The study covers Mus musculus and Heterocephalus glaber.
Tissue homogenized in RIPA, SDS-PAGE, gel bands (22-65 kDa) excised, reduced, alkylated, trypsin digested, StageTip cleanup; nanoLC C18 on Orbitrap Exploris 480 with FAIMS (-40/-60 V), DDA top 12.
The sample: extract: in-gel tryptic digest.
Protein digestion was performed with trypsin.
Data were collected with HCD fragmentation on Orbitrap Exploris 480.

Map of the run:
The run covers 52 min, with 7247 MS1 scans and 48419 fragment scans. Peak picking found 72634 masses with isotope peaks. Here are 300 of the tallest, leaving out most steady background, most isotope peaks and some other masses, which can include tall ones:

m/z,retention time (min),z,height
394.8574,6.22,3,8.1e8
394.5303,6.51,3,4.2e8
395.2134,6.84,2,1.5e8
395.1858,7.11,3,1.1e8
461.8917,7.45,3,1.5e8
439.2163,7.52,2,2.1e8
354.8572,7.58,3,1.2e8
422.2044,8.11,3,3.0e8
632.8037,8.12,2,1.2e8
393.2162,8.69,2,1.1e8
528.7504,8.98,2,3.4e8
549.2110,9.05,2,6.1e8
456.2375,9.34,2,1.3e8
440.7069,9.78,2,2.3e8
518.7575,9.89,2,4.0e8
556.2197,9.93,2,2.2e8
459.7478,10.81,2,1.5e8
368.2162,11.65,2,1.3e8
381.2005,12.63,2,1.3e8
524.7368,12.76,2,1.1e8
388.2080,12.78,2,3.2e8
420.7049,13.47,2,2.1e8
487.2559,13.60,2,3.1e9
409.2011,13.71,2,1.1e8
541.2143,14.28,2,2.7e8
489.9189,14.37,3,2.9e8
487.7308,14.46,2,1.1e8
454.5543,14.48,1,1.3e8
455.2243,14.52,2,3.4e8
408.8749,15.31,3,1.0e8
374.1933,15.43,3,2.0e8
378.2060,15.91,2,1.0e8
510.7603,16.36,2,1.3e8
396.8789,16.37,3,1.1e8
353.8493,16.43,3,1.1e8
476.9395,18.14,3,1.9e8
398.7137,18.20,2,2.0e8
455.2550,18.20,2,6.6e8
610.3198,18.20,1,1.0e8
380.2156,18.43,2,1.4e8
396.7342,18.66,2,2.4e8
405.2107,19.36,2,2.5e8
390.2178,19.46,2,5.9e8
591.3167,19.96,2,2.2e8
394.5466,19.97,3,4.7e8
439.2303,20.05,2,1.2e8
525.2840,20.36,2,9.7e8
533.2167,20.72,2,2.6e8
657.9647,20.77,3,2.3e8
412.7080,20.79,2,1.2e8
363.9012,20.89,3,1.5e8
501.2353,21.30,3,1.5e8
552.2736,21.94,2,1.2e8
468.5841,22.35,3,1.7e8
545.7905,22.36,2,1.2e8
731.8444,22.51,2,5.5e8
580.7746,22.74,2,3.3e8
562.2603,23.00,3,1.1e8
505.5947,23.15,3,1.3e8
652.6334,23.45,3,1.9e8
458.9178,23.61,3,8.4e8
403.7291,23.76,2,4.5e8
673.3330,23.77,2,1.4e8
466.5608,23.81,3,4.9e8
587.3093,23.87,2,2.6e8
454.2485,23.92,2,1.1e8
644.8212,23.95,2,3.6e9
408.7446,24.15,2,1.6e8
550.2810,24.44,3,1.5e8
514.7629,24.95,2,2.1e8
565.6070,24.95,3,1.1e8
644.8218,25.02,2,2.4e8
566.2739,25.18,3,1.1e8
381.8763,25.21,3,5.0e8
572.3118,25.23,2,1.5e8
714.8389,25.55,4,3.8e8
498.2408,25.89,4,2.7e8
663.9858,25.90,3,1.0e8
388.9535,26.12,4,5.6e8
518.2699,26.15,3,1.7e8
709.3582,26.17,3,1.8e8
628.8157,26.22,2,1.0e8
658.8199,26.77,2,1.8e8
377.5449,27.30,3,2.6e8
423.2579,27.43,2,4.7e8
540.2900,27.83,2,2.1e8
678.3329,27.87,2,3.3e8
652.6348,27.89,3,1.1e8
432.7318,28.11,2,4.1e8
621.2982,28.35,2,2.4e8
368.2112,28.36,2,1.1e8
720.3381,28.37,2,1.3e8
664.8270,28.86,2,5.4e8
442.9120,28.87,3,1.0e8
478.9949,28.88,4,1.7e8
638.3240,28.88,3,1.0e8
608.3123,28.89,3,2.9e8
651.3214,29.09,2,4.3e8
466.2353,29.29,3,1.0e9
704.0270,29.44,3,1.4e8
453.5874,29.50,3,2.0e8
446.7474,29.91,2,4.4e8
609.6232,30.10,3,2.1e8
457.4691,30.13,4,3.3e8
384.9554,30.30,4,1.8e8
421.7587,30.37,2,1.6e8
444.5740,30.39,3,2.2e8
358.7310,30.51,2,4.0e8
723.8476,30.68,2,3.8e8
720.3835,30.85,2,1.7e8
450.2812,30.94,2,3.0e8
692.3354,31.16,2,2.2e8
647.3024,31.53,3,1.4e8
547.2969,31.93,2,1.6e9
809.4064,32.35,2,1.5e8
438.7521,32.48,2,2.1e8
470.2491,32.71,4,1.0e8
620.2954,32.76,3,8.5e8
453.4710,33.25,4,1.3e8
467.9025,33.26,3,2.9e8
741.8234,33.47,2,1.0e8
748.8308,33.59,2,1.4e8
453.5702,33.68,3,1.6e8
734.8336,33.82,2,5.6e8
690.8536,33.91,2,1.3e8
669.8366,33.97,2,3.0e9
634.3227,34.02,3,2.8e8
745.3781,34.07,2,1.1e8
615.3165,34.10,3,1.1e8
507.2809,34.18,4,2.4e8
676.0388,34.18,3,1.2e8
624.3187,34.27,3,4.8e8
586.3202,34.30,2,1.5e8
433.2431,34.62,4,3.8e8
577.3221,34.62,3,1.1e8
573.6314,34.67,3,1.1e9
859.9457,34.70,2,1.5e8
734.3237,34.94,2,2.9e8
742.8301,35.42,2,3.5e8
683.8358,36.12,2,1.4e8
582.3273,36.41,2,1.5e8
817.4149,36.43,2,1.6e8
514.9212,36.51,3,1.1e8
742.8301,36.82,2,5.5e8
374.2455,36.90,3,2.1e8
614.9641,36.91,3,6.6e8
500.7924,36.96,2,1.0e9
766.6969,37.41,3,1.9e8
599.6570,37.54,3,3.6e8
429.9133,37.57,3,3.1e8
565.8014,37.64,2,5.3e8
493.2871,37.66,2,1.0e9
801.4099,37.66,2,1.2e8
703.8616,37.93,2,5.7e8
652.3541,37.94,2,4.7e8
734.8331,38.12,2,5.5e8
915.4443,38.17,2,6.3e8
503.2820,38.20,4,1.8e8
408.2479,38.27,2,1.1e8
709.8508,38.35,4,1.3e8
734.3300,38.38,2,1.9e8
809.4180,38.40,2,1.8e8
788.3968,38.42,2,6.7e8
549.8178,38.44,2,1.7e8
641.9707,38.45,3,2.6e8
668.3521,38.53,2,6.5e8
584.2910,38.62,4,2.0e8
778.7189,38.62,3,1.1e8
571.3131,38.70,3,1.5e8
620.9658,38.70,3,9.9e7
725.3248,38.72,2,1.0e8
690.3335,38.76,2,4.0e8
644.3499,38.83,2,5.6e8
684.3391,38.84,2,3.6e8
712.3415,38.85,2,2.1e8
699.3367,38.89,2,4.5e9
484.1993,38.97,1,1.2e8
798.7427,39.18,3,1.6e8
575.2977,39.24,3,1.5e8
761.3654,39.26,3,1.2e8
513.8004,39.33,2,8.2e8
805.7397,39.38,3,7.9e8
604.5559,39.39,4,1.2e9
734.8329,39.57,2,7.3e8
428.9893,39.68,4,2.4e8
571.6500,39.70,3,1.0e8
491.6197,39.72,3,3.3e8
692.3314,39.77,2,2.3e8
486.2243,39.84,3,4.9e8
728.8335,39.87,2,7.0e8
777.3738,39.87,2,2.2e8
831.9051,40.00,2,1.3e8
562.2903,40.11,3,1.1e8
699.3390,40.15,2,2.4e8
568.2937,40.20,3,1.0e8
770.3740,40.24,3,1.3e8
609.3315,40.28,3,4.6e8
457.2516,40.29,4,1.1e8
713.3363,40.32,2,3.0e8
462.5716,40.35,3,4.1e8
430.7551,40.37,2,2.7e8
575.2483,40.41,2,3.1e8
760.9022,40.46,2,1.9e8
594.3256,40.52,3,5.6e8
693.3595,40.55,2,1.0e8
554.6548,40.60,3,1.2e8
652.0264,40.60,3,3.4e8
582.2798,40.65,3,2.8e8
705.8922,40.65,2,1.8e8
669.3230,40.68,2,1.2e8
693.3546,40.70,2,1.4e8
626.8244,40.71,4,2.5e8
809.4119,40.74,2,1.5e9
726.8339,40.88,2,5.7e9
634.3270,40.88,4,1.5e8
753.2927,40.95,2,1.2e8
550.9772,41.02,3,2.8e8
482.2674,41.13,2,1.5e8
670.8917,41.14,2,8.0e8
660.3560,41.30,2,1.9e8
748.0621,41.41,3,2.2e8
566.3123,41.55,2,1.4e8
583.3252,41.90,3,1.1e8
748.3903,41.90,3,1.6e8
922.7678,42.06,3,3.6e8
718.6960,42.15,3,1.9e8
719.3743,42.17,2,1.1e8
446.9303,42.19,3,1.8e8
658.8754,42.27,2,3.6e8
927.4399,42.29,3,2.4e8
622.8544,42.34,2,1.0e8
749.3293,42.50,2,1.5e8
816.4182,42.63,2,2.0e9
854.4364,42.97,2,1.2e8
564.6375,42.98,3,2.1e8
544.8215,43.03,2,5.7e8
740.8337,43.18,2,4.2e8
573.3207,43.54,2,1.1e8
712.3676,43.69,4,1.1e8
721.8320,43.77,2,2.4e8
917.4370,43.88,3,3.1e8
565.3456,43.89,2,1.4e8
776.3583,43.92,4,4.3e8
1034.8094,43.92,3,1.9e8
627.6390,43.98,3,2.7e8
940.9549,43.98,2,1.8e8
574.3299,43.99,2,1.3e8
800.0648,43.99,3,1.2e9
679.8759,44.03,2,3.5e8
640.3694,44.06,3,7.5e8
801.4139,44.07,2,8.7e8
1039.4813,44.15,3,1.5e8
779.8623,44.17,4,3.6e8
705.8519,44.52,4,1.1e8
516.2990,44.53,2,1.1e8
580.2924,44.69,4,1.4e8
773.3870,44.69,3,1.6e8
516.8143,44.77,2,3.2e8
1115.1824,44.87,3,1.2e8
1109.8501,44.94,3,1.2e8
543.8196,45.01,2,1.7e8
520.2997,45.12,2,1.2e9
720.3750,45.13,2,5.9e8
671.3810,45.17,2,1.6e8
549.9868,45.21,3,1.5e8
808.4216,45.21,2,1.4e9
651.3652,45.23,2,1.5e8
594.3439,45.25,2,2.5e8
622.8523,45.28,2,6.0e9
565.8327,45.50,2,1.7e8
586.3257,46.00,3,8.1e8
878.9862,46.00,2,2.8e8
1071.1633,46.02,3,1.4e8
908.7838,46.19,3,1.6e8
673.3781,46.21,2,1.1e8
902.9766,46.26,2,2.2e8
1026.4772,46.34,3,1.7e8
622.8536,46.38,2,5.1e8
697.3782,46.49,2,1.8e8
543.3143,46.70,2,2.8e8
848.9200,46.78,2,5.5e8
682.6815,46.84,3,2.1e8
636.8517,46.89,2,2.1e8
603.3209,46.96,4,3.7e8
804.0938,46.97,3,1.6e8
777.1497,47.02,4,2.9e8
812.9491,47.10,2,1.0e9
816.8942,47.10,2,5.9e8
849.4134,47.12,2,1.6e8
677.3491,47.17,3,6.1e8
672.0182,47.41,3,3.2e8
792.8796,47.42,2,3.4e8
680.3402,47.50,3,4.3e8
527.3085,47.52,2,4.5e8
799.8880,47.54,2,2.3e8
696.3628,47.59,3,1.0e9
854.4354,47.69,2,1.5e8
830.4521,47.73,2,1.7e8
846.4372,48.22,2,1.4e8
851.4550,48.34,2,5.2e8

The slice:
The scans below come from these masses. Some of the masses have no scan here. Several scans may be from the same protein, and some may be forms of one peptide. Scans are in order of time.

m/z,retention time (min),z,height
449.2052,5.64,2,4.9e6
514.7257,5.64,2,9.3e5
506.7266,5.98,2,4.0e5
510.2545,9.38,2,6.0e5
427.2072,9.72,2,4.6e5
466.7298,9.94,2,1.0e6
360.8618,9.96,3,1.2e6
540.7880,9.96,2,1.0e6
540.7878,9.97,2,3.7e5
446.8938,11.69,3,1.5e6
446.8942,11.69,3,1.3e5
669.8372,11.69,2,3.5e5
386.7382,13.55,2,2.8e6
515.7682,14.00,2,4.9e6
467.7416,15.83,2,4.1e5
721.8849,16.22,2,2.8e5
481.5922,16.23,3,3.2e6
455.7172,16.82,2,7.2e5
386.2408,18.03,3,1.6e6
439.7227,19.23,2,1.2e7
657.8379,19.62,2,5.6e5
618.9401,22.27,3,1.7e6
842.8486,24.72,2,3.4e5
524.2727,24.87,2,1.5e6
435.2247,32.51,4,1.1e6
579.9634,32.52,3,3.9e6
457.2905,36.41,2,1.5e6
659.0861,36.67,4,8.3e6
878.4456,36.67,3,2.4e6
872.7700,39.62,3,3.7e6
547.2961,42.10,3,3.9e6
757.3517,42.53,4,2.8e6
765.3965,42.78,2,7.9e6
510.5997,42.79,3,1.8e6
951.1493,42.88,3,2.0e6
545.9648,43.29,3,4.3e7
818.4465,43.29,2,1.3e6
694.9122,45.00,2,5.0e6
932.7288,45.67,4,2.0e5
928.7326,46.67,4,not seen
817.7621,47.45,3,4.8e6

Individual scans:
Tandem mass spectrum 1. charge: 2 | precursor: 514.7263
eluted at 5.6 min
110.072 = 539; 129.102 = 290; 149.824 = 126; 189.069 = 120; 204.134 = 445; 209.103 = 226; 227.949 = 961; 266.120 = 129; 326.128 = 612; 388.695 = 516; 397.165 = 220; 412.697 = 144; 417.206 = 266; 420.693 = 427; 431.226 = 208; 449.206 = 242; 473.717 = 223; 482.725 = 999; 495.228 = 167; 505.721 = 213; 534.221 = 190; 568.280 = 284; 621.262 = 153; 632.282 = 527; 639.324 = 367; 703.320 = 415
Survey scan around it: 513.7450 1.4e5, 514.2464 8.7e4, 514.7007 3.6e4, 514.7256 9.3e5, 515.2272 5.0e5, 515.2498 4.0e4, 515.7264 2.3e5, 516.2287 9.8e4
Rank 1: MGHAHSGM[+15.9949]GK (0.99)
From: Synapsin-1 (Syn1, O88935, Mus musculus)
Marked peaks:
immonium H	110.072
y1-18	129.102
b2	189.069
y2	204.134
internal HA	209.103
b3	326.128
y8-64^2	388.695
b4	397.165
y9-64^2	417.206
y8^2	420.693
y5-64	431.226
y9^2	449.206
parent-64^2	482.725
y5	495.228
parent-18^2	505.721
b5	534.221
b6	621.262
y6	632.282
y7-64	639.324
y7	703.320

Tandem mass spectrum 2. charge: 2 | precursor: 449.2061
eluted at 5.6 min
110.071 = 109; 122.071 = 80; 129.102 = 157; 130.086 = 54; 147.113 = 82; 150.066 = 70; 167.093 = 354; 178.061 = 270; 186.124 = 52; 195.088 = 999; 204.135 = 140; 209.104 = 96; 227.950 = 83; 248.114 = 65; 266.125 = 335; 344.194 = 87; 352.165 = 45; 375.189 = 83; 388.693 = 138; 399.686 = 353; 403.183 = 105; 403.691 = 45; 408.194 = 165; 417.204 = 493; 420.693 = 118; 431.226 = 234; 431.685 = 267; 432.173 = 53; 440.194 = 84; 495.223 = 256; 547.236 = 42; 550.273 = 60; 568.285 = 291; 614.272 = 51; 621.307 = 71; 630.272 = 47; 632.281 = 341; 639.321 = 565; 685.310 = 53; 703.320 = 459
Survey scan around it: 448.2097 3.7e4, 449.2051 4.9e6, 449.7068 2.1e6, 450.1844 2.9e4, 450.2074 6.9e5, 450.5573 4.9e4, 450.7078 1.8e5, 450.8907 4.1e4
Relative to scan 1, this peptide measures about 131.04 Da lighter. The two peak together, so the shorter may have broken off the longer in the ion source. Recurring here: that scan's y2, y5, y6, y7 and y8^2. Moved by the same mass: scan 1's b3 to 195.088 (b2 here), b4 to 266.125 (b3 here), b5 to 403.183 (b4 here).
Rank 1: GHAHSGM[+15.9949]GK (0.99)
From: Synapsin-1 (Syn1, O88935, Mus musculus) (or a close relative)
Marked peaks:
immonium H	110.071
y1-18	129.102
y1-17	130.086
y1	147.113
a2	167.093
y2-18	186.124
b2	195.088
y2	204.135
internal HA	209.104
y5^2	248.114
b3	266.125
y4-64	344.194
y7^2	352.165
a4	375.189
y8-64^2	388.693
b4	403.183
y4	408.194
parent-64^2	417.204
y8^2	420.693
y5-64	431.226
parent-18^2	440.194
y5	495.223
b6	547.236
y6-64	568.285
y6-18	614.272
b7-64	630.272
y6	632.281
y7-64	639.321
y7-18	685.310
y7	703.320

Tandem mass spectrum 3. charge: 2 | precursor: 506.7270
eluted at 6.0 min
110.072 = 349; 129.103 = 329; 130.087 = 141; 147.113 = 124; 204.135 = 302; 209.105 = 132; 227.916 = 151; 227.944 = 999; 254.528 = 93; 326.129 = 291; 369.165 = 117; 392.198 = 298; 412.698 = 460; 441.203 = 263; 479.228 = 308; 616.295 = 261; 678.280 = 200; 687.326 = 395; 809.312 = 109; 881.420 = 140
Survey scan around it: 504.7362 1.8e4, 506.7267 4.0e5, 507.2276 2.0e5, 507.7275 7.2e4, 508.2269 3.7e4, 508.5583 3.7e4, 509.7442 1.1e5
Against scan 1, this peptide measures about 16.00 Da lighter. Recurring here: scan 1's b3 and y2. Moved by the same mass, divided by the ion's charge: that scan's y5 to 479.228, y6 to 616.295, y7 to 687.326, y8^2 to 412.698, y9^2 to 441.203.
Rank 1: MGHAHSGMGK (0.99)
From: Synapsin-1 (Syn1, O88935, Mus musculus)
Marked peaks:
immonium H	110.072
y1-18	129.103
y1-17	130.087
y1	147.113
y2	204.135
internal HA	209.105
b3	326.129
y4	392.198
y8^2	412.698
y9^2	441.203
y5	479.228
y6	616.295
b7	678.280
y7	687.326
b8	809.312
y9	881.420

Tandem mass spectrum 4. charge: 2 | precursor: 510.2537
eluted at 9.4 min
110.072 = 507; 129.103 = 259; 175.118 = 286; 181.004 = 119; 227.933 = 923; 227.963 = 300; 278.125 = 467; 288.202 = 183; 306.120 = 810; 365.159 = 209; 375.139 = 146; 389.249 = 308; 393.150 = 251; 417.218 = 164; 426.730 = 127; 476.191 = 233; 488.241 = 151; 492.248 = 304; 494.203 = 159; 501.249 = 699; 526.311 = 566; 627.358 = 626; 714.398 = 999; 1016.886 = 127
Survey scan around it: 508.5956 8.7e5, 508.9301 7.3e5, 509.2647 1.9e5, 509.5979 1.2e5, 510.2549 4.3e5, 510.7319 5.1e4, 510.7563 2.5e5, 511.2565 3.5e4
Rank 1: [-17.0265]-QGHSTHTLR (0.99)
From: F-box/LRR-repeat protein 16 (Fbxl16, A2RT62, Mus musculus)
Marked peaks:
immonium H	110.072
y1	175.118
a3	278.125
y2	288.202
b3	306.120
a4	365.159
b4-18	375.139
y3	389.249
b4	393.150
y7-18^2	417.218
b5-18	476.191
b5	494.203
parent-18^2	501.249
y4	526.311
y5	627.358
y6	714.398

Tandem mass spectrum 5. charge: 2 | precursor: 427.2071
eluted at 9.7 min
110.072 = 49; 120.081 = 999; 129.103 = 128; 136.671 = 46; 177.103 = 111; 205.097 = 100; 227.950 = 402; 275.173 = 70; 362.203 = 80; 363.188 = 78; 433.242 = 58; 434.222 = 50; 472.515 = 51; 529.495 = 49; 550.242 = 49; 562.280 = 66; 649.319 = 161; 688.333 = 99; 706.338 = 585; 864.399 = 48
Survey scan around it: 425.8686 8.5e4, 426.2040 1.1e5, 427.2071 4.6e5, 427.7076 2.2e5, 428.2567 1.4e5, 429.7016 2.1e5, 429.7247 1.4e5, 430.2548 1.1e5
Rank 1: FGSQ[+0.9840]ASQK (0.90) / FGSQASQ[+0.9840]K (0.05)
From: ADP-ribosylation factor GTPase-activating protein 1 (Arfgap1, Q9EPJ9, Mus musculus)
Marked peaks (top candidate):
immonium F	120.081
y1-18	129.103
a2	177.103
b2	205.097
y2	275.173
y3	362.203
y4	433.242
y5	562.280
y6	649.319
y7-18	688.333
y7	706.338

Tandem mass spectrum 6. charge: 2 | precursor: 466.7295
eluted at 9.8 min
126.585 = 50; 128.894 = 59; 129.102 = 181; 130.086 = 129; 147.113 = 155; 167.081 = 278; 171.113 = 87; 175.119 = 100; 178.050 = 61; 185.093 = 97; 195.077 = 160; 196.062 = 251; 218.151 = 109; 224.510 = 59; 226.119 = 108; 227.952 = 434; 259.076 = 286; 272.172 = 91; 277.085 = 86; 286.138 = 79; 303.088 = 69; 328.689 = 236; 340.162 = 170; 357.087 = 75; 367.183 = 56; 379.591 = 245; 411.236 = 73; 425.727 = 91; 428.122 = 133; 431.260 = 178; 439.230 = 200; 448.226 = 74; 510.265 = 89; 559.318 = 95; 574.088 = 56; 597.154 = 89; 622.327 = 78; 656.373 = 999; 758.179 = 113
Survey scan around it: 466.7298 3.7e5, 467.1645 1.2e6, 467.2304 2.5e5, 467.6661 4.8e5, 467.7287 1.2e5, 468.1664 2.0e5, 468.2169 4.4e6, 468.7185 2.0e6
Rank 1: EM[+15.9949]PQNVAK (0.99)
From: RNA-binding protein Nova-1 (Nova1, Q9JKN6, Mus musculus)
Marked peaks:
y1-18	129.102
y1-17	130.086
y1	147.113
y2	218.151
b2-18	259.076
b2	277.085
y6^2	328.689
internal PQN	340.162
y4	431.260
internal PQNV	439.230
internal PQNVA	510.265
y5	559.318
y6	656.373

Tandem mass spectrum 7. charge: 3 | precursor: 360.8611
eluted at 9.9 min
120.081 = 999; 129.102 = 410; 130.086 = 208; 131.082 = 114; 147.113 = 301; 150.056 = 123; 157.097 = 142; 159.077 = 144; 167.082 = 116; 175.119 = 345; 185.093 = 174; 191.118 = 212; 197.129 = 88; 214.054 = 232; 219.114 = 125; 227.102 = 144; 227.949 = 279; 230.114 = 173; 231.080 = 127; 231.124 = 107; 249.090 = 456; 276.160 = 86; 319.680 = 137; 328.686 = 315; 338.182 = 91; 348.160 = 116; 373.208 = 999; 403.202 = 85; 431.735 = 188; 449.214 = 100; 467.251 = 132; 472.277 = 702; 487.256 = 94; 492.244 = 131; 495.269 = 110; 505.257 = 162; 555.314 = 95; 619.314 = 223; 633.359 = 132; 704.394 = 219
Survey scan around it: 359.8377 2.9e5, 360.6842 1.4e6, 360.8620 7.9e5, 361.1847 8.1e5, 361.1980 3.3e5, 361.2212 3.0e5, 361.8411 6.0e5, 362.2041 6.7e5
Rank 1: FASAAKEGATK (0.99)
From: ADP-ribosylation factor GTPase-activating protein 1 (Arfgap1, Q9EPJ9, Mus musculus)
Marked peaks:
immonium F	120.081
y1-18	129.102
y1-17	130.086
y1	147.113
a2	191.118
b2	219.114
internal ASA	230.114
y9^2	431.735
y10^2	467.251
y5-18	487.256
y5	505.257
y6	633.359
y7	704.394

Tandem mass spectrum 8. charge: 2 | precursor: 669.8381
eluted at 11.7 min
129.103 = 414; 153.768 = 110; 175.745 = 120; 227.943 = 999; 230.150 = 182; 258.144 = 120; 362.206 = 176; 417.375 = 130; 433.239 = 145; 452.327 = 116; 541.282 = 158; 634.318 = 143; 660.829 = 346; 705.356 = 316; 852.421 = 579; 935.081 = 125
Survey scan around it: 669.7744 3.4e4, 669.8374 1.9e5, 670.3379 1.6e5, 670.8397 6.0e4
Rank 1: EGATKFGSQASQK (0.90)
From: ADP-ribosylation factor GTPase-activating protein 1 (Arfgap1, Q9EPJ9, Mus musculus)
Marked peaks:
y1-18	129.103
internal TK	230.150
y2-17	258.144
y3	362.206
y4	433.239
y10^2	541.282
b6	634.318
parent-18^2	660.829
y7	705.356
y8	852.421

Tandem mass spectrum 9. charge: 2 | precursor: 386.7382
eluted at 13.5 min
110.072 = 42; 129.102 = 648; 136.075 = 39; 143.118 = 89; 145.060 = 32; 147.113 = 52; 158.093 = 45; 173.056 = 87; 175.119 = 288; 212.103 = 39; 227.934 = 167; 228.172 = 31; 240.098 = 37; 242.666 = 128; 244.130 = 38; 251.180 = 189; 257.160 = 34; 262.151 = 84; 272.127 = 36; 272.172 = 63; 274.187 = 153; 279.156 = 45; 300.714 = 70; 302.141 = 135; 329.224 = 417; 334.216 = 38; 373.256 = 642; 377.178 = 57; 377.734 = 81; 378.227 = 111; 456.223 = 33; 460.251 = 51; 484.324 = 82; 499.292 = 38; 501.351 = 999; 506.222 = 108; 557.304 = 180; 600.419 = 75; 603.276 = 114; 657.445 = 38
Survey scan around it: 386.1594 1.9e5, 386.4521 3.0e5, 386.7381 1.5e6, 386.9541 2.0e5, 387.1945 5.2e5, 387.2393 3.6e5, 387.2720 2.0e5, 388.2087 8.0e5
Rank 1: N[+0.9840]GVKVVR (0.99)
From: Synapsin-1 (Syn1, O88935, Mus musculus)
Marked peaks:
a2	145.060
y1-17	158.093
b2	173.056
y1	175.119
internal VK	228.172
y4-17^2	242.666
a3	244.130
y4^2	251.180
y2-17	257.160
b3	272.127
y2	274.187
y5^2	300.714
y6^2	329.224
y3	373.256
parent-18^2	377.734
parent-17^2	378.227
y4-17	484.324
b5	499.292
y4	501.351
y5	600.419
y6	657.445

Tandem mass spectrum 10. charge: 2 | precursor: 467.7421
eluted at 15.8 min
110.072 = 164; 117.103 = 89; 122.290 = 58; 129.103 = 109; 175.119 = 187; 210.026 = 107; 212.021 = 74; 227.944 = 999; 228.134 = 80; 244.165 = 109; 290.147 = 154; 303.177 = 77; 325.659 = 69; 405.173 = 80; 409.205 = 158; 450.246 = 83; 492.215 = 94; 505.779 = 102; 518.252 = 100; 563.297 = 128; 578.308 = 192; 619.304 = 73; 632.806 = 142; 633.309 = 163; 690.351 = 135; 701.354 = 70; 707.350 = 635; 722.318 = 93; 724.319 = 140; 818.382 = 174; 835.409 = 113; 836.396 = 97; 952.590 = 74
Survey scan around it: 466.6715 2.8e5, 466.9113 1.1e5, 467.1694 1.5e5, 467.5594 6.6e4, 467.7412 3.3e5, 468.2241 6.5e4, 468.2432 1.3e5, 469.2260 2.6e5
Rank 1: VQEQFQR (0.99)
From: NudC domain-containing protein 3 (NUDCD3, A0A0P6K726, Heterocephalus glaber)
Marked peaks:
y1	175.119
b2	228.134
y2	303.177
y6-18^2	409.205
y3	450.246
y4	578.308
y5	707.350
y6-17	818.382
y6	835.409

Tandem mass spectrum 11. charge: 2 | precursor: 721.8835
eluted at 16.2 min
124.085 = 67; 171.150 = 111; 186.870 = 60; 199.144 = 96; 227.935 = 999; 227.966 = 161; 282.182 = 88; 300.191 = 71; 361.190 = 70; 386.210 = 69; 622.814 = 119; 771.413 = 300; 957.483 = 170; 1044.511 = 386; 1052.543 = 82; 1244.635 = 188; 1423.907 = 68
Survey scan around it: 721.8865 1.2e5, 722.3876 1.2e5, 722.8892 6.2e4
Rank 1: VVTVSGEPEQNRK (0.90)
From: RNA-binding protein Nova-1 (Nova1, Q9JKN6, Mus musculus)
Marked peaks:
a2	171.150
b2	199.144
b3-18	282.182
b3	300.191
y6^2	386.210
y11^2	622.814
y6	771.413
y8	957.483
y9	1044.511
y11	1244.635

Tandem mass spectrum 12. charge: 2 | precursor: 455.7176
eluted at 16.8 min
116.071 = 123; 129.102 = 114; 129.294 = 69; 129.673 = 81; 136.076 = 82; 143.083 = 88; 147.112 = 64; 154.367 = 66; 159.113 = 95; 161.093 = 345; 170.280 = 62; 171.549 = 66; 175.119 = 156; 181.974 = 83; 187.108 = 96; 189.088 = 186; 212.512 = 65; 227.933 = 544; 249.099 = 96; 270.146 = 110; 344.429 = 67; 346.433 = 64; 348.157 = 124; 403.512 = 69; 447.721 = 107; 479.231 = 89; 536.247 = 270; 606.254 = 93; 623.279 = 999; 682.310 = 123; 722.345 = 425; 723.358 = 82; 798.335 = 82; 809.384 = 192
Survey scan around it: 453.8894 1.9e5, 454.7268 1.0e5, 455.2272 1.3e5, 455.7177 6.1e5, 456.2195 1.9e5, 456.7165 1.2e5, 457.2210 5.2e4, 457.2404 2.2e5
Rank 1: TSVSGNW[+31.9898]K (0.90)
From: Synapsin-1 (Syn1, O88935, Mus musculus)
Marked peaks:
y1-18	129.102
y1	147.112
internal SV-28	159.113
a2	161.093
internal SV	187.108
b2	189.088
b3-18	270.146
y2-17	348.157
y3	479.231
y4	536.247
y5-17	606.254
y5	623.279
y6	722.345
y7	809.384

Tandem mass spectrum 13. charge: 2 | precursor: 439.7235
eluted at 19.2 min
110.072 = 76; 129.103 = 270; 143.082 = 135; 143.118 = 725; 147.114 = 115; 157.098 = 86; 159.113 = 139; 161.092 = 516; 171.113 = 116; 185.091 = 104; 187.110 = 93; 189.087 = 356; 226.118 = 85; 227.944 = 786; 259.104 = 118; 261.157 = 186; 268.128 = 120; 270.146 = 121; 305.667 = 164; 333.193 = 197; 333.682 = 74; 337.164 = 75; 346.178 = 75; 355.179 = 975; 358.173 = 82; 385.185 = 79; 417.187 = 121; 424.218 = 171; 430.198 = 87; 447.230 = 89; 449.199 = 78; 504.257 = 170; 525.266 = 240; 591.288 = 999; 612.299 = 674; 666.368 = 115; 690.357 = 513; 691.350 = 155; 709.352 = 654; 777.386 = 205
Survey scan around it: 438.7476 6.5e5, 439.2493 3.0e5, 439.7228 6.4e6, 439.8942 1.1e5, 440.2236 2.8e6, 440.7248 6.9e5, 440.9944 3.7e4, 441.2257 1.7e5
Relative to scan 12, this peptide measures about 31.99 Da lighter. Shared peaks include that scan's b2 and y1. Moved by the same mass: that scan's y4 to 504.257, y5 to 591.288, y6 to 690.357, y7 to 777.386.
Rank 1: TSVSGNWK (0.99)
From: Synapsin-1 (Syn1, O88935, Mus musculus)
Marked peaks:
y1-18	129.103
y1	147.114
a2	161.092
b2	189.087
internal SGN	259.104
b3-18	270.146
y2	333.193
y6-17^2	337.164
internal VSGN	358.173
y3	447.230
y4	504.257
y5	591.288
y6	690.357
y7	777.386

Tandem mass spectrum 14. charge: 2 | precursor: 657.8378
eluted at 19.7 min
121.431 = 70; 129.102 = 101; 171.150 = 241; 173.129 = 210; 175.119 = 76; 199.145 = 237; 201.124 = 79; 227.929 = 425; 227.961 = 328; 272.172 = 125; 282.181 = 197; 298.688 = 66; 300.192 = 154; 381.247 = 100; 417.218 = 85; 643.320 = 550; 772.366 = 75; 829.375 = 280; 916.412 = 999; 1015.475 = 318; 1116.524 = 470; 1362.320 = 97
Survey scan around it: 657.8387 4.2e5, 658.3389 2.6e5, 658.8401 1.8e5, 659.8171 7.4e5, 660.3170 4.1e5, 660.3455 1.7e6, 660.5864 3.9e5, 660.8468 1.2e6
Compared with scan 11, the neutral mass is about 128.09 Da lighter. Recurring here: scan 11's b2 and b3. Moved by the same mass: scan 11's y6 to 643.320 (y5 here), y8 to 829.375 (y7 here), y9 to 916.412 (y8 here), y11 to 1116.524 (y10 here).
Rank 1: VVTVSGEPEQNR (0.99)
From: RNA-binding protein Nova-1 (Nova1, Q9JKN6, Mus musculus)
Marked peaks:
a2	171.150
internal VT-28	173.129
y1	175.119
b2	199.145
internal VT	201.124
b3-18	282.181
b3	300.192
b4-18	381.247
y3	417.218
y5	643.320
y6	772.366
y7	829.375
y8	916.412
y9	1015.475
y10	1116.524

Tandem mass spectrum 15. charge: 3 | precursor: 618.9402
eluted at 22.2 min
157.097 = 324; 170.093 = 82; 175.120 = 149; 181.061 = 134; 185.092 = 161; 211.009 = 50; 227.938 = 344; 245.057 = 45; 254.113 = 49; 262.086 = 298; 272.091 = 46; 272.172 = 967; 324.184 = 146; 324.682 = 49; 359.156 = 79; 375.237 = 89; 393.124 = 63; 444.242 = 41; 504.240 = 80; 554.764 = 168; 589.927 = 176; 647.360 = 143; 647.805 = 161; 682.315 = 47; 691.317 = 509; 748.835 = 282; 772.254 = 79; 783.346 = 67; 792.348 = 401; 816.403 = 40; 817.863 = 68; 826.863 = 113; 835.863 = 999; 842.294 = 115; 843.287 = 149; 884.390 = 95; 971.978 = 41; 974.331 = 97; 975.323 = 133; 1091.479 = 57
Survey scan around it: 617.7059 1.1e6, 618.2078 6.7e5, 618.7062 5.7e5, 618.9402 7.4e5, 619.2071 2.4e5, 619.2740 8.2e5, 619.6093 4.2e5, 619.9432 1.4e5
Rank 1: none found

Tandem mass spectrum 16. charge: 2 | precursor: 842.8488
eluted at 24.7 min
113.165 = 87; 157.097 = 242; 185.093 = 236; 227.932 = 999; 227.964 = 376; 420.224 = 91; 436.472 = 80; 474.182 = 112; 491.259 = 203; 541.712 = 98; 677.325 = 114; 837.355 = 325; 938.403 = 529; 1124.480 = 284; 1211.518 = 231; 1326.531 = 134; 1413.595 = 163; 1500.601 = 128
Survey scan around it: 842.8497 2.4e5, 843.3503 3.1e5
Rank 1: SPSSDSWTC[+57.0215]ADASTGR (0.99)
From: ADP-ribosylation factor GTPase-activating protein 1 (Arfgap1, Q9EPJ9, Mus musculus)
Marked peaks:
a2	157.097
b2	185.093
y4	420.224
b5	474.182
y5	491.259
y7	677.325
y8	837.355
y9	938.403
y10	1124.480
y11	1211.518
y12	1326.531
y13	1413.595
y14	1500.601

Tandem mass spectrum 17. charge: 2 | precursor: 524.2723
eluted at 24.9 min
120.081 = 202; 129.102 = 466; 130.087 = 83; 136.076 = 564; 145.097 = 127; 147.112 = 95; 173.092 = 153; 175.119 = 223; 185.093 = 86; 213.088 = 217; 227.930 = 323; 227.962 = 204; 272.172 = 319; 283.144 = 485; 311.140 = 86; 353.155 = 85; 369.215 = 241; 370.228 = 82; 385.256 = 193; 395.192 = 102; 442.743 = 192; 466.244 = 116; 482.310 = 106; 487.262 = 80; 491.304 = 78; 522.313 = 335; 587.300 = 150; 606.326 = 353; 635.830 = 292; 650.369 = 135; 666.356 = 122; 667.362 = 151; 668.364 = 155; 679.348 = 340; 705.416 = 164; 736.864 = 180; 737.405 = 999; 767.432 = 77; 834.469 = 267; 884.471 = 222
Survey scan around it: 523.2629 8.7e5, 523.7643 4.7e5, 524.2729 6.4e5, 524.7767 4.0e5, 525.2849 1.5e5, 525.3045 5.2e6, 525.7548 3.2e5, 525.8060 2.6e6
Rank 1: YFSQHLPR (0.99)
From: F-box/LRR-repeat protein 16 (Fbxl16, A2RT62, Mus musculus)
Marked peaks:
immonium F	120.081
immonium Y	136.076
y1	175.119
y2	272.172
a2	283.144
b2	311.140
internal SQH	353.155
y3	385.256
y7^2	442.743
internal SQHL	466.244
y4	522.313
y5	650.369
y6	737.405
y7	884.471

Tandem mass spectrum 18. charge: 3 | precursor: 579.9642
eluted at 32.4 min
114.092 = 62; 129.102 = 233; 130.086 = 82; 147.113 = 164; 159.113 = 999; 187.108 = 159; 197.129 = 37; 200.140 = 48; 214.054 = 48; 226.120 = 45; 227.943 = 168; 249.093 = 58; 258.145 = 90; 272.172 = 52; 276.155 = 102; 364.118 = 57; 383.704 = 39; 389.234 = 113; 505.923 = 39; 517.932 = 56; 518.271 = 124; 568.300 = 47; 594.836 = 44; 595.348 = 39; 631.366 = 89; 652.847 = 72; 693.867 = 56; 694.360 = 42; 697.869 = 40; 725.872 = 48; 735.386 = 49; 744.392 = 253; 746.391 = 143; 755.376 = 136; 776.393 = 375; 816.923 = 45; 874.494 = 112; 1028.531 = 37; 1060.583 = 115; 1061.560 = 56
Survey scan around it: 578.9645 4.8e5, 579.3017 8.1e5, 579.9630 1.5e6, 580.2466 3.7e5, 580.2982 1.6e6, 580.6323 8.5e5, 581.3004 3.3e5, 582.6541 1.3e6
Rank 1: SVTM[+15.9949]DKWKDIELEK (0.99)
From: ADP-ribosylation factor GTPase-activating protein 1 (Arfgap1, Q9EPJ9, Mus musculus)
Marked peaks:
y1-18	129.102
y1-17	130.086
y1	147.113
a2	159.113
b2	187.108
internal TM[+15.9949]	249.093
y2-18	258.145
y2	276.155
internal TM[+15.9949]D	364.118
y3	389.234
y12^3	517.932
y9^2	594.836
y5	631.366
y11-64^2	693.867
y11^2	725.872
y12-64^2	744.392
y6	746.391
y12^2	776.393
y13-18^2	816.923
y7	874.494
y8	1060.583

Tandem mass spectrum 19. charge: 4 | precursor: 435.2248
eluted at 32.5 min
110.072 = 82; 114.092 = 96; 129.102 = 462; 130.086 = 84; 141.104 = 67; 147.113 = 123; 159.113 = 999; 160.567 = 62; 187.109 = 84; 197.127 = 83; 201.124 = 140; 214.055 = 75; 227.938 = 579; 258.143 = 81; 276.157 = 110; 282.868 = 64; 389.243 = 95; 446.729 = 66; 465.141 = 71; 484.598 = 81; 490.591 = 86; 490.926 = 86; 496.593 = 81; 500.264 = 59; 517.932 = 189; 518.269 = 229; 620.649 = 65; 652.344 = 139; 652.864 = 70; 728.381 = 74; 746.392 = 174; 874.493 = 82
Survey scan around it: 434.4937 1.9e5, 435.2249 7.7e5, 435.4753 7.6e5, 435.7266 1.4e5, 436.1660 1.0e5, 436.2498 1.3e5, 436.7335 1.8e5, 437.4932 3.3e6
The same neutral mass as scan 18, at another charge and at about the same time. The peaks in common include scan 18's b2, y1, y2, y3, y6, y7 and y12^3.
Rank 1: SVTM[+15.9949]DKWKDIELEK (0.99)
From: ADP-ribosylation factor GTPase-activating protein 1 (Arfgap1, Q9EPJ9, Mus musculus)
Marked peaks:
y1-18	129.102
y1-17	130.086
y1	147.113
a2	159.113
b2	187.109
internal VT	201.124
y2-18	258.143
y2	276.157
y3	389.243
y4-18	500.264
y12^3	517.932
y12^3 iso1	518.269
y10^2	652.344
y6-18	728.381
y6	746.392
y7	874.493

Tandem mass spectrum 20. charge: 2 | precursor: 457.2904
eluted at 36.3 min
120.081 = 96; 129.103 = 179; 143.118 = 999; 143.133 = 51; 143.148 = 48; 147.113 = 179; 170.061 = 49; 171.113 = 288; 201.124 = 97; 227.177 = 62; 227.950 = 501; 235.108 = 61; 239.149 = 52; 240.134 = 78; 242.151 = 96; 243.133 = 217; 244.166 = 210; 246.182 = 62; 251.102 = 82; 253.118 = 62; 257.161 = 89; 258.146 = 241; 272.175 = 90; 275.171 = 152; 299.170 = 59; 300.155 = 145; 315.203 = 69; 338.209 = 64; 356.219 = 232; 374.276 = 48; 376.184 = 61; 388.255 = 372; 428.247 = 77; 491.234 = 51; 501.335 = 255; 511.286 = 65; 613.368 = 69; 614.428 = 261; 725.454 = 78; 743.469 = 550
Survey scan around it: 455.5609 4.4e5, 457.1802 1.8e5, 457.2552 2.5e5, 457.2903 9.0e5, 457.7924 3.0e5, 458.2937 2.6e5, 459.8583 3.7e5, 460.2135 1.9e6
Rank 1: AVELIIQK (0.99)
From: RNA-binding protein Nova-1 (Nova1, Q9JKN6, Mus musculus)
Marked peaks:
y1-18	129.103
a2	143.118
y1	147.113
b2	171.113
internal LI	227.177
internal IQ	242.151
internal EL	243.133
y2-18	257.161
y2-17	258.146
y2	275.171
b3	300.155
internal ELI-18	338.209
internal ELI	356.219
y3	388.255
y4	501.335
y5	614.428
y6-18	725.454
y6	743.469

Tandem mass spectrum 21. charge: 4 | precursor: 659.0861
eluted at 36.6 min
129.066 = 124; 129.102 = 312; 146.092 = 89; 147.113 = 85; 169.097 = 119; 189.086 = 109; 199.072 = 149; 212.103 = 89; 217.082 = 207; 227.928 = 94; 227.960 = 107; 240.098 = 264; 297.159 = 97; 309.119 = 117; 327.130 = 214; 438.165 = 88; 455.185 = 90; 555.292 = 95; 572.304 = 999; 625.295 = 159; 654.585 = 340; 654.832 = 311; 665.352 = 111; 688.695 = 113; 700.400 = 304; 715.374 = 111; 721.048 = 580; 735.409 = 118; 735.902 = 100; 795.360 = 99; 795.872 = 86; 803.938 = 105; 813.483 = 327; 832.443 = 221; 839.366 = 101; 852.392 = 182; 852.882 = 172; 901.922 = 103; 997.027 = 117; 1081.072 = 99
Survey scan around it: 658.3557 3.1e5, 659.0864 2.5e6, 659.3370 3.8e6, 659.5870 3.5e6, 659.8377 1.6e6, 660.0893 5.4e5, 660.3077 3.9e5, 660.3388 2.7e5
Rank 1: QQSEPASELGHSLNENVLKPAQEK (0.90)
From: a variant or close relative of ADP-ribosylation factor GTPase-activating protein 1 (Arfgap1, Q9EPJ9, Mus musculus)
Marked peaks:
y1-18	129.102
y1	147.113
internal PA	169.097
internal SE-28	189.086
internal SE-18	199.072
internal SE	217.082
b2-17	240.098
internal PAQ	297.159
b3-17	327.130
b4-18	455.185
y15^3	555.292
y5	572.304
parent-18^4	654.585
parent-17^4	654.832
y19^3	688.695
y6	700.400
y20^3	721.048
y13^2	735.409
b15-18^2	795.360
y14^2	803.938
y7	813.483
y15^2	832.443
b8-18	839.366
b16-18^2	852.392
b16-17^2	852.882
b17-18^2	901.922
y18^2	997.027
y20^2	1081.072

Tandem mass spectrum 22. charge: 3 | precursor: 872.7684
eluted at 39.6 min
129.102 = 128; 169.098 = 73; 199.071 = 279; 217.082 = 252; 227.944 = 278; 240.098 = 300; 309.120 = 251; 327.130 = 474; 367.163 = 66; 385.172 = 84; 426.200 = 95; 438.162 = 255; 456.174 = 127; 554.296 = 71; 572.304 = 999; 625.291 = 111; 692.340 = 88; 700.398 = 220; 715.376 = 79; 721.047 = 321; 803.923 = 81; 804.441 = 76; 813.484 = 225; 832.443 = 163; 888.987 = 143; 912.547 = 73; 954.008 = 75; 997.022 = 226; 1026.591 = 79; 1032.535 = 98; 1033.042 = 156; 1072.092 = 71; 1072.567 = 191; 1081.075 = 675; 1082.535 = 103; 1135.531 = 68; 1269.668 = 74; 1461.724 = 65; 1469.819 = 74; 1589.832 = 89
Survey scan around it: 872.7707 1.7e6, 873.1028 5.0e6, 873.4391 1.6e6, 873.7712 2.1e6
Relative to scan 21, the neutral mass is about 17.03 Da lighter. The peaks in common include that scan's y5, y6, y7, y14^2, y15^2, y18^2 and y20^2.
Rank 1: [-17.0265]-QQSEPASELGHSLNENVLKPAQEK (0.99)
From: a variant or close relative of ADP-ribosylation factor GTPase-activating protein 1 (Arfgap1, Q9EPJ9, Mus musculus)
Marked peaks:
y1-18	129.102
internal PA	169.098
internal SE-18	199.071
internal SE	217.082
b2	240.098
b3-18	309.120
b3	327.130
internal SEPA	385.172
internal PAQE	426.200
b4-18	438.162
b4	456.174
y5-18	554.296
y5	572.304
y6	700.398
y14^2	803.923
y7	813.484
y15^2	832.443
y16^2	888.987
y8	912.547
y18^2	997.022
y9	1026.591
y19^2	1032.535
y19^2 iso1	1033.042
y20-17^2	1072.567
y20^2	1081.075
y11	1269.668
y14-17	1589.832

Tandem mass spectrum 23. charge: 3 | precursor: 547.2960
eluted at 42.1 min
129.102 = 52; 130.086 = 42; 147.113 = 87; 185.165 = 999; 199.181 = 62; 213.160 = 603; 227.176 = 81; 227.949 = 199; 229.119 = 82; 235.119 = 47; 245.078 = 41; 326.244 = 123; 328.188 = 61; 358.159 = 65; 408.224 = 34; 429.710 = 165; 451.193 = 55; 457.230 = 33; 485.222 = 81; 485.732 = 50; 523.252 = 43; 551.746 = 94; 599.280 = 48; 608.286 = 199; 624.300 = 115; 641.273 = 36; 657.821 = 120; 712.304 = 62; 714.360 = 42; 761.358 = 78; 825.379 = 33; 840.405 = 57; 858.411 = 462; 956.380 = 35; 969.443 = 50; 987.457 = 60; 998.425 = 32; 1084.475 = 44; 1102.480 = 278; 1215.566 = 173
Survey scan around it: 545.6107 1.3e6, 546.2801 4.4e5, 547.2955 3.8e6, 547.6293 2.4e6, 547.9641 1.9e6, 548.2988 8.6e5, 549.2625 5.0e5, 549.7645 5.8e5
Rank 1: VLLVIDEPHTDW[+3.9949]AK (0.90)
From: Synapsin-1 (Syn1, O88935, Mus musculus)
Marked peaks:
y1-18	129.102
y1-17	130.086
y1	147.113
a2	185.165
internal LL-28	199.181
b2	213.160
internal LL	227.176
internal ID	229.119
internal PH	235.119
internal DE	245.078
b3	326.244
internal VID	328.188
internal IDE	358.159
y3	408.224
y7^2	429.710
internal PHTD	451.193
internal VIDE	457.230
y8-18^2	485.222
y4	523.252
y9^2	551.746
y10-18^2	599.280
y10^2	608.286
y5	624.300
internal PHTDW[+3.9949]	641.273
y11^2	657.821
internal PHTDW[+3.9949]A	712.304
y12^2	714.360
y6	761.358
y7-18	840.405
y7	858.411
y8-18	969.443
y8	987.457
y9-18	1084.475
y9	1102.480
y10	1215.566

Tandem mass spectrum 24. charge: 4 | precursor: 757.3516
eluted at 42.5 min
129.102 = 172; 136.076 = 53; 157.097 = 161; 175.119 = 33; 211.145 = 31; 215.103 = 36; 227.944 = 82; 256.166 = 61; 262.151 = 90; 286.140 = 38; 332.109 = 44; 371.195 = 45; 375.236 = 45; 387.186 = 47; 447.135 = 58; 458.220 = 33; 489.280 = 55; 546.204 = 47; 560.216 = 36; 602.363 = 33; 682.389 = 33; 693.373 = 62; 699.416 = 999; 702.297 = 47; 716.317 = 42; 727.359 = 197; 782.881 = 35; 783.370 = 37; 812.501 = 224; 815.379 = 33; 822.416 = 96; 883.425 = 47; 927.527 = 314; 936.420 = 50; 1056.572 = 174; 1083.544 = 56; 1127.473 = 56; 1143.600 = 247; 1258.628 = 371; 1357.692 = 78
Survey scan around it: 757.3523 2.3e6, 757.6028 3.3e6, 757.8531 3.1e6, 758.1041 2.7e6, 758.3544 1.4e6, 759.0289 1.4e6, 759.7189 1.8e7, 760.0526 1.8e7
Rank 1: FREFLETQDDYEPSWSLQDKYSSR (0.90)
From: ADP-ribosylation factor GTPase-activating protein 1 (Arfgap1, Q9EPJ9, Mus musculus)
Marked peaks:
immonium Y	136.076
y1	175.119
y2	262.151
b5	693.373
y12^2	727.359
y13-18^2	782.881
y13-17^2	783.370
b6	822.416
y7	883.425
y9	1083.544

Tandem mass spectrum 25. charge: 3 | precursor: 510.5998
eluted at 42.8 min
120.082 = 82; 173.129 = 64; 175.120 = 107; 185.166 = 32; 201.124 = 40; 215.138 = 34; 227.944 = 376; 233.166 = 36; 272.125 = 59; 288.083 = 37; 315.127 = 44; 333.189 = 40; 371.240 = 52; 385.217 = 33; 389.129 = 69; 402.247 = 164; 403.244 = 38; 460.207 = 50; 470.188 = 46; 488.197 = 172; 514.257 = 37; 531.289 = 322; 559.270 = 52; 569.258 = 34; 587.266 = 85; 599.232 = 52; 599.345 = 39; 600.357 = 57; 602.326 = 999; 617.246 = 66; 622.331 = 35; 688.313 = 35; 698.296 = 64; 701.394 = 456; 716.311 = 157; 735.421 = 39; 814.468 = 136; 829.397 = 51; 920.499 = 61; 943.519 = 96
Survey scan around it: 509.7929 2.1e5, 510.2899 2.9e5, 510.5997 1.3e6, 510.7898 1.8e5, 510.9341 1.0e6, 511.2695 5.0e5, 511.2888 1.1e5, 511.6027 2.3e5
Rank 1: VTDDGVELVAENLR (0.99)
From: F-box/LRR-repeat protein 16 (Fbxl16, A2RT62, Mus musculus)
Marked peaks:
a2	173.129
y1	175.120
b2	201.124
internal DGV	272.125
internal DDG	288.083
internal AEN	315.127
y3-17	385.217
internal TDDG	389.129
y3	402.247
a5	460.207
b5-18	470.188
b5	488.197
y4-17	514.257
y4	531.289
a6	559.270
b6-18	569.258
b6	587.266
y5	602.326
a7	688.313
b7-18	698.296
y6	701.394
b7	716.311
y7	814.468
b8	829.397
y8	943.519

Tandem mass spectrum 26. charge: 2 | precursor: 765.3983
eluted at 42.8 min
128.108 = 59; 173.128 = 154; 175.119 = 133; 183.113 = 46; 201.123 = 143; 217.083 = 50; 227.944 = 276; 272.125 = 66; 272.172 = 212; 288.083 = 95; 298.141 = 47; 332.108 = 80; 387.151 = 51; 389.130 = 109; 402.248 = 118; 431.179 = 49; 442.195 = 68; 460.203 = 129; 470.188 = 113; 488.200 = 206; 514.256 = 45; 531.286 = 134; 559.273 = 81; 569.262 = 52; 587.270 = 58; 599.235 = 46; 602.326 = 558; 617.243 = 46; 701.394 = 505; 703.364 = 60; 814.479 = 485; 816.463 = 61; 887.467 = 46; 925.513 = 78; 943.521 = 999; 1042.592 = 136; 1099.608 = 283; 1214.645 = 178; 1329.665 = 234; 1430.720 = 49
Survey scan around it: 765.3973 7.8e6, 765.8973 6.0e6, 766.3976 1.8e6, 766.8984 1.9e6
Same neutral mass as scan 25, at another charge and at about the same time. The peaks in common include scan 25's b6, y1, y3, y4, y5, y6, y7 and y8.
Rank 1: VTDDGVELVAENLR (0.99)
From: F-box/LRR-repeat protein 16 (Fbxl16, A2RT62, Mus musculus)
Marked peaks:
a2	173.128
y1	175.119
b2-18	183.113
b2	201.123
internal TD	217.083
internal DGV	272.125
internal DDG	288.083
b3-18	298.141
internal TDD	332.108
internal DDGV	387.151
internal TDDG	389.130
y3	402.248
b4	431.179
a5	460.203
b5-18	470.188
b5	488.200
y4	531.286
a6	559.273
b6-18	569.262
b6	587.270
y5	602.326
y6	701.394
y7	814.479
y8-18	925.513
y8	943.521
y9	1042.592
y10	1099.608
y11	1214.645
y12	1329.665
y13	1430.720

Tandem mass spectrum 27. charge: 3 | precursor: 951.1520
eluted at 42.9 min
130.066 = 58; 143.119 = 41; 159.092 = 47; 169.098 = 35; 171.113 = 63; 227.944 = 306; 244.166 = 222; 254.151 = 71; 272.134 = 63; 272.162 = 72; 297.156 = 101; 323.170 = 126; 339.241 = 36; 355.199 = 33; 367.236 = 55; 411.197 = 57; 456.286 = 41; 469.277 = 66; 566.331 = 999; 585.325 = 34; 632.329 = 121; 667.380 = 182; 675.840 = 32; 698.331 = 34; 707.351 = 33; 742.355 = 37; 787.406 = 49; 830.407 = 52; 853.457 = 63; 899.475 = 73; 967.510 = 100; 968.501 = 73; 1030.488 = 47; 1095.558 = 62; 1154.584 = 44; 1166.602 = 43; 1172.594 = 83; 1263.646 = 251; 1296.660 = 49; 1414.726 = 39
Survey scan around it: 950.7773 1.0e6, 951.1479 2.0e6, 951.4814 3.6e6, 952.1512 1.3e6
Rank 1: VATLAEGKEWSLESSPAQNWTPPQPK (0.99)
From: ADP-ribosylation factor GTPase-activating protein 1 (Arfgap1, Q9EPJ9, Mus musculus)
Marked peaks:
a2	143.119
immonium W	159.092
internal PA	169.098
b2	171.113
y2	244.166
b3-18	254.151
b3	272.162
internal PAQ	297.156
internal PPQ	323.170
y3-17	355.199
b4-18	367.236
internal PAQN	411.197
b5	456.286
y4	469.277
y5	566.331
b6	585.325
y11^2	632.329
y6	667.380
y12^2	675.840
internal PAQNWT	698.331
y7	853.457
b9	899.475
y8	967.510
y9	1095.558
b11-18	1154.584
y10	1166.602
b11	1172.594
y11	1263.646
b13	1414.726

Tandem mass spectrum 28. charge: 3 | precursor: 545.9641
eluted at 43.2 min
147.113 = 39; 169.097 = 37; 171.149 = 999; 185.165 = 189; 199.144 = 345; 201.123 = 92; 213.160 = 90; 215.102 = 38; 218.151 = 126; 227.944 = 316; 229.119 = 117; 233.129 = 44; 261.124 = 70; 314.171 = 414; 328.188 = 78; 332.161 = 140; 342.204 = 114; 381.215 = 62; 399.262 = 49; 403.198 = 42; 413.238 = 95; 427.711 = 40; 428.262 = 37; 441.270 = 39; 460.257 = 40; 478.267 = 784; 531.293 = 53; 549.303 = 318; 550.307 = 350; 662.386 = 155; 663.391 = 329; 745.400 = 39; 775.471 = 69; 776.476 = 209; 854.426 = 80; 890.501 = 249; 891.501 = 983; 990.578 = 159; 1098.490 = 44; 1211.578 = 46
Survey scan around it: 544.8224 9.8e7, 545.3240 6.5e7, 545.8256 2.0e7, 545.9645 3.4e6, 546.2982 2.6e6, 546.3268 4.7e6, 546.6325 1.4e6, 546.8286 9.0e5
Relative to scan 23, the neutral mass is about 4.00 Da lighter. Recurring here: scan 23's b2 and y1. Shifted by that mass, divided by the ion's charge: scan 23's y7 to 854.426, y7^2 to 427.711, y9 to 1098.490, y10 to 1211.578.
Rank 1: VLLVIDEPHTDWAK (0.90)
From: Synapsin-1 (Syn1, O88935, Mus musculus)
Marked peaks:
y1	147.113
a2	185.165
y2-17	201.123
b2	213.160
y2	218.151
y7^2	427.711
b10-18^2	550.307
b13^2	745.400
y7	854.426
y9	1098.490
y10	1211.578
Probably mixed in: VVDLLAPYAK/2 at m/z 544.82, with b2 199.144, b3 314.171, y3 381.215, y4 478.267, y5 549.303, y6 662.386, y7 775.471, y8 890.501

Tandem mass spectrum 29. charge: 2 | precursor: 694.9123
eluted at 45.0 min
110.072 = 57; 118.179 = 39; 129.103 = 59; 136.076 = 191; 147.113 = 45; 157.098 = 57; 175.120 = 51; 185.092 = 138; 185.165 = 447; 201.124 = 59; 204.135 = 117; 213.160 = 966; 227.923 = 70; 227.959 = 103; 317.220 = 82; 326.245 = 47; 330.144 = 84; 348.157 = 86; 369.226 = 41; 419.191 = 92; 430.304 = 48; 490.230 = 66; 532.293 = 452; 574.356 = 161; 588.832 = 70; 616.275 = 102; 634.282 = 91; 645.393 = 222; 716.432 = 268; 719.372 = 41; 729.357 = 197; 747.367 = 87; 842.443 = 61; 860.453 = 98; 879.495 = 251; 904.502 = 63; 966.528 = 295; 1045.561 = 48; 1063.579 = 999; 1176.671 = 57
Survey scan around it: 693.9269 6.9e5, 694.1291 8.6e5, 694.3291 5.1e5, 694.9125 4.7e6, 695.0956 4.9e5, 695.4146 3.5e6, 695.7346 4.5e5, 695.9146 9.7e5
Rank 1: VLIPSYAAGSIIGK (0.99)
From: RNA-binding protein Nova-1 (Nova1, Q9JKN6, Mus musculus) (or a close relative)
Marked peaks:
y1-18	129.103
immonium Y	136.076
y1	147.113
internal PS-28	157.098
internal PS	185.092
a2	185.165
internal SI	201.124
y2	204.135
b2	213.160
y3	317.220
b3	326.245
internal PSY-18	330.144
internal PSY	348.157
internal PSYA	419.191
y4	430.304
internal PSYAA	490.230
y11^2	532.293
y6	574.356
y12^2	588.832
y7	645.393
y8	716.432
y9	879.495
y10	966.528
y11-18	1045.561
y11	1063.579
y12	1176.671

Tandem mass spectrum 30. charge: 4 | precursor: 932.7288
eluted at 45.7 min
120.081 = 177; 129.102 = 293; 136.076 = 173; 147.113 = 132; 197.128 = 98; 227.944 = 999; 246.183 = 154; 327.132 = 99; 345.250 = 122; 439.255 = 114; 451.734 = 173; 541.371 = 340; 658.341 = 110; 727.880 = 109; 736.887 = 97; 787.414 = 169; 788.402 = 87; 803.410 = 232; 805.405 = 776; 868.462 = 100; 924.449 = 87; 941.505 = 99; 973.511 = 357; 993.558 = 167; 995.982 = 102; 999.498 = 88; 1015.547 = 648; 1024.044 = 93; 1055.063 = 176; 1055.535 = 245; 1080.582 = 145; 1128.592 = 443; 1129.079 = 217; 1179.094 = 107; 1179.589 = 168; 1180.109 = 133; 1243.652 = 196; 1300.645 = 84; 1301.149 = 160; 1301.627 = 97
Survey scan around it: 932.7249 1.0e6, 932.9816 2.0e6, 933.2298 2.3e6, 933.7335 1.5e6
Rank 1: KLGTEEFPLIDQTFYPNHKEM[+15.9949]LSSTTYPVVVK (0.90)
From: Synapsin-1 (Syn1, O88935, Mus musculus)
Marked peaks:
immonium F	120.081
y1-18	129.102
immonium Y	136.076
y1	147.113
internal PV	197.128
y2	246.183
y3	345.250
internal PLID	439.255
b8^2	451.734
y5	541.371
b6	658.341
b13-18^2	727.880
b13^2	736.887
b7-18	787.414
b7	805.405
y17-64^2	941.505
y17^2	973.511
y9	993.558
b9	1015.547
y10	1080.582
y19^2	1128.592
y20^2	1179.094
y20^2 iso1	1179.589
b11	1243.652
y22^2	1300.645
y22^2 iso1	1301.149

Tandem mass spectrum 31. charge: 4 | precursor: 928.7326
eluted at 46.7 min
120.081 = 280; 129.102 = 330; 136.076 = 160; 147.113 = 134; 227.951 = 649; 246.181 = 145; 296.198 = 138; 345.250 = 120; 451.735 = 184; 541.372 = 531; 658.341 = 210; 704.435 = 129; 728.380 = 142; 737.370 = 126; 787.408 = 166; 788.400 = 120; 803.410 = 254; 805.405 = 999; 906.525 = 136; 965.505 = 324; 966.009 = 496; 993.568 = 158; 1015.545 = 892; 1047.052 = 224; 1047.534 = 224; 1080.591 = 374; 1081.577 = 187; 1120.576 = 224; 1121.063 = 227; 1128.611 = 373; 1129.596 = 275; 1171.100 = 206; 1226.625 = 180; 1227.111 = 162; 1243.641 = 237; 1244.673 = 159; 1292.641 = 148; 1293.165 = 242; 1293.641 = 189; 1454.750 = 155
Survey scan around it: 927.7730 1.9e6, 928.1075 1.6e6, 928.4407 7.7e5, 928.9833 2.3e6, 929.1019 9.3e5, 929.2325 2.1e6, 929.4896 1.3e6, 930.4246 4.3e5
Relative to scan 30, this peptide measures about 15.98 Da lighter. The peaks in common include scan 30's b9, b11, y1, y2, y3, y5, y9 and y10. Moved by the same mass, divided by the ion's charge: that scan's y17^2 to 965.505, y19^2 to 1120.576, y20^2 to 1171.100, y22^2 to 1292.641.
Rank 1: KLGTEEFPLIDQTFYPNHKEMLSSTTYPVVVK (0.99)
From: Synapsin-1 (Syn1, O88935, Mus musculus)
Marked peaks:
immonium F	120.081
y1-18	129.102
immonium Y	136.076
y1	147.113
y2	246.181
internal PVV	296.198
y3	345.250
b8^2	451.735
y5	541.372
b6	658.341
y6	704.435
b13-17^2	728.380
b7-18	787.408
b7	805.405
y8	906.525
y17^2	965.505
y17^2 iso1	966.009
y9	993.568
b9	1015.545
y18^2	1047.052
y10	1080.591
y19^2	1120.576
b19-18^2	1121.063
y20^2	1171.100
b11-17	1226.625
b11	1243.641
y22^2	1292.641
b13-18	1454.750

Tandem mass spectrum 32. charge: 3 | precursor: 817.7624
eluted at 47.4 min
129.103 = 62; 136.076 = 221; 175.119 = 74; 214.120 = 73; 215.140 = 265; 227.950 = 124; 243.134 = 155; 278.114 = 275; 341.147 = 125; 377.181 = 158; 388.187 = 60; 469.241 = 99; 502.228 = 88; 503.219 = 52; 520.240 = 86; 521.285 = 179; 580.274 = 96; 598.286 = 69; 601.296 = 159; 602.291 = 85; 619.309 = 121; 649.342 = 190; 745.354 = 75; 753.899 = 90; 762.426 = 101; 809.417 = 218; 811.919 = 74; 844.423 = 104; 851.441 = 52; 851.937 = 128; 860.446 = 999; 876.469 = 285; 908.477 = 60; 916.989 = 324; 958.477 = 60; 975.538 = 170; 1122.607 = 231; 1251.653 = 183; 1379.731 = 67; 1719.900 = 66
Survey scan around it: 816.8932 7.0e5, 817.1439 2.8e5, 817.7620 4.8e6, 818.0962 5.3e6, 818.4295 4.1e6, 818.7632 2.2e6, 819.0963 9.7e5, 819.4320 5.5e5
Rank 1: ELYNVLPGGEKEFVNLQGFAAR (0.99)
From: F-box/LRR-repeat protein 16 (Fbxl16, A2RT62, Mus musculus)
Marked peaks:
immonium Y	136.076
y1	175.119
internal NV	214.120
a2	215.140
b2	243.134
internal YN	278.114
internal PGGE	341.147
internal YNV	377.181
b3-18	388.187
internal PGGEK	469.241
b4-18	502.228
b4-17	503.219
b4	520.240
y5	521.285
internal PGGEKE	598.286
b5-18	601.296
b5	619.309
y6	649.342
y7	762.426
y15^2	811.919
y16-18^2	851.441
y16-17^2	851.937
y16^2	860.446
y8	876.469
y17-17^2	908.477
y17^2	916.989
y9	975.538
y10	1122.607
y11	1251.653

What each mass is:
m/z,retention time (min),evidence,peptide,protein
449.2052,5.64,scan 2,GHAHSGM[+15.9949]GK,Syn1 (or a close relative)
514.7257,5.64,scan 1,MGHAHSGM[+15.9949]GK,Syn1
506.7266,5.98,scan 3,MGHAHSGMGK,Syn1
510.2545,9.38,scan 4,[-17.0265]-QGHSTHTLR,Fbxl16
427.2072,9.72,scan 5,FGSQ[+0.9840]ASQK (site uncertain),Arfgap1
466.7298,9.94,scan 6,EM[+15.9949]PQNVAK,Nova1
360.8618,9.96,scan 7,FASAAKEGATK,Arfgap1
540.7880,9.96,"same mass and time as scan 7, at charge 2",FASAAKEGATK,Arfgap1
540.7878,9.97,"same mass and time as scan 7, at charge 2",FASAAKEGATK,Arfgap1
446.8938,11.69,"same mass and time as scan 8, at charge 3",EGATKFGSQASQK,Arfgap1
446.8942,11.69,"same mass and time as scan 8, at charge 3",EGATKFGSQASQK,Arfgap1
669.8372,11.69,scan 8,EGATKFGSQASQK,Arfgap1
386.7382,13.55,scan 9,N[+0.9840]GVKVVR,Syn1
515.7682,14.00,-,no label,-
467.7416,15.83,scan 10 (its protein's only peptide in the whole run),VQEQFQR,NUDCD3 (rests on one peptide)
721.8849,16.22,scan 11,VVTVSGEPEQNRK,Nova1
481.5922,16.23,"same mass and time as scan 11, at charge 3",VVTVSGEPEQNRK,Nova1
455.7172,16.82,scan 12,TSVSGNW[+31.9898]K,Syn1
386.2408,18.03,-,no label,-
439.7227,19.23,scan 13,TSVSGNWK,Syn1
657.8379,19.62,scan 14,VVTVSGEPEQNR,Nova1
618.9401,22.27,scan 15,no label,-
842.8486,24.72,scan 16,SPSSDSWTC[+57.0215]ADASTGR,Arfgap1
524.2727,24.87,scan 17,YFSQHLPR,Fbxl16
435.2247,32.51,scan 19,SVTM[+15.9949]DKWKDIELEK,Arfgap1
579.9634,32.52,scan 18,SVTM[+15.9949]DKWKDIELEK,Arfgap1
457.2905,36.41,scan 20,AVELIIQK,Nova1
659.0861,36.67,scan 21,QQSEPASELGHSLNENVLKPAQEK,a variant or close relative of Arfgap1
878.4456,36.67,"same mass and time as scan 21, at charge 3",QQSEPASELGHSLNENVLKPAQEK,a variant or close relative of Arfgap1
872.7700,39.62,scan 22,[-17.0265]-QQSEPASELGHSLNENVLKPAQEK,a variant or close relative of Arfgap1
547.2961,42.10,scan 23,VLLVIDEPHTDW[+3.9949]AK,Syn1
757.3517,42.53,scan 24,FREFLETQDDYEPSWSLQDKYSSR,Arfgap1
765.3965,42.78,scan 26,VTDDGVELVAENLR,Fbxl16
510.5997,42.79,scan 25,VTDDGVELVAENLR,Fbxl16
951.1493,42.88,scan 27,VATLAEGKEWSLESSPAQNWTPPQPK,Arfgap1
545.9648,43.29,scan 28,VLLVIDEPHTDWAK,Syn1
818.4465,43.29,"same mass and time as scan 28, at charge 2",VLLVIDEPHTDWAK,Syn1
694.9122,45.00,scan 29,VLIPSYAAGSIIGK,Nova1 (or a close relative)
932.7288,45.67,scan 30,KLGTEEFPLIDQTFYPNHKEM[+15.9949]LSSTTYPVVVK,Syn1
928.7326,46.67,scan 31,KLGTEEFPLIDQTFYPNHKEMLSSTTYPVVVK,Syn1
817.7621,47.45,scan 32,ELYNVLPGGEKEFVNLQGFAAR,Fbxl16

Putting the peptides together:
- Scans 1, 2, 3, 9, 12, 13, 23, 28, 30 and 31: 6 peptides of Synapsin-1 (Syn1, O88935, Mus musculus). These scans cover residues 115-128, 170-176, 238-279 and 329-336 of its 706 residues. 1 of the peptides could also come from a close relative.
- Scans 4, 17, 25, 26 and 32: 4 peptides of F-box/LRR-repeat protein 16 (Fbxl16, A2RT62, Mus musculus). These scans cover residues 145-166, 292-300, 333-346 and 467-474 of its 479 residues.
- Scans 5, 7, 8, 16, 18, 19, 21, 22, 24 and 27: 8 peptides of ADP-ribosylation factor GTPase-activating protein 1 (Arfgap1, Q9EPJ9, Mus musculus) or of its close relatives.
- Scans 6, 11, 14, 20 and 29: 5 peptides of RNA-binding protein Nova-1 (Nova1, Q9JKN6, Mus musculus). These scans cover residues 54-67, 122-129 and 220-240 of its 507 residues. 1 of the peptides could also come from a close relative.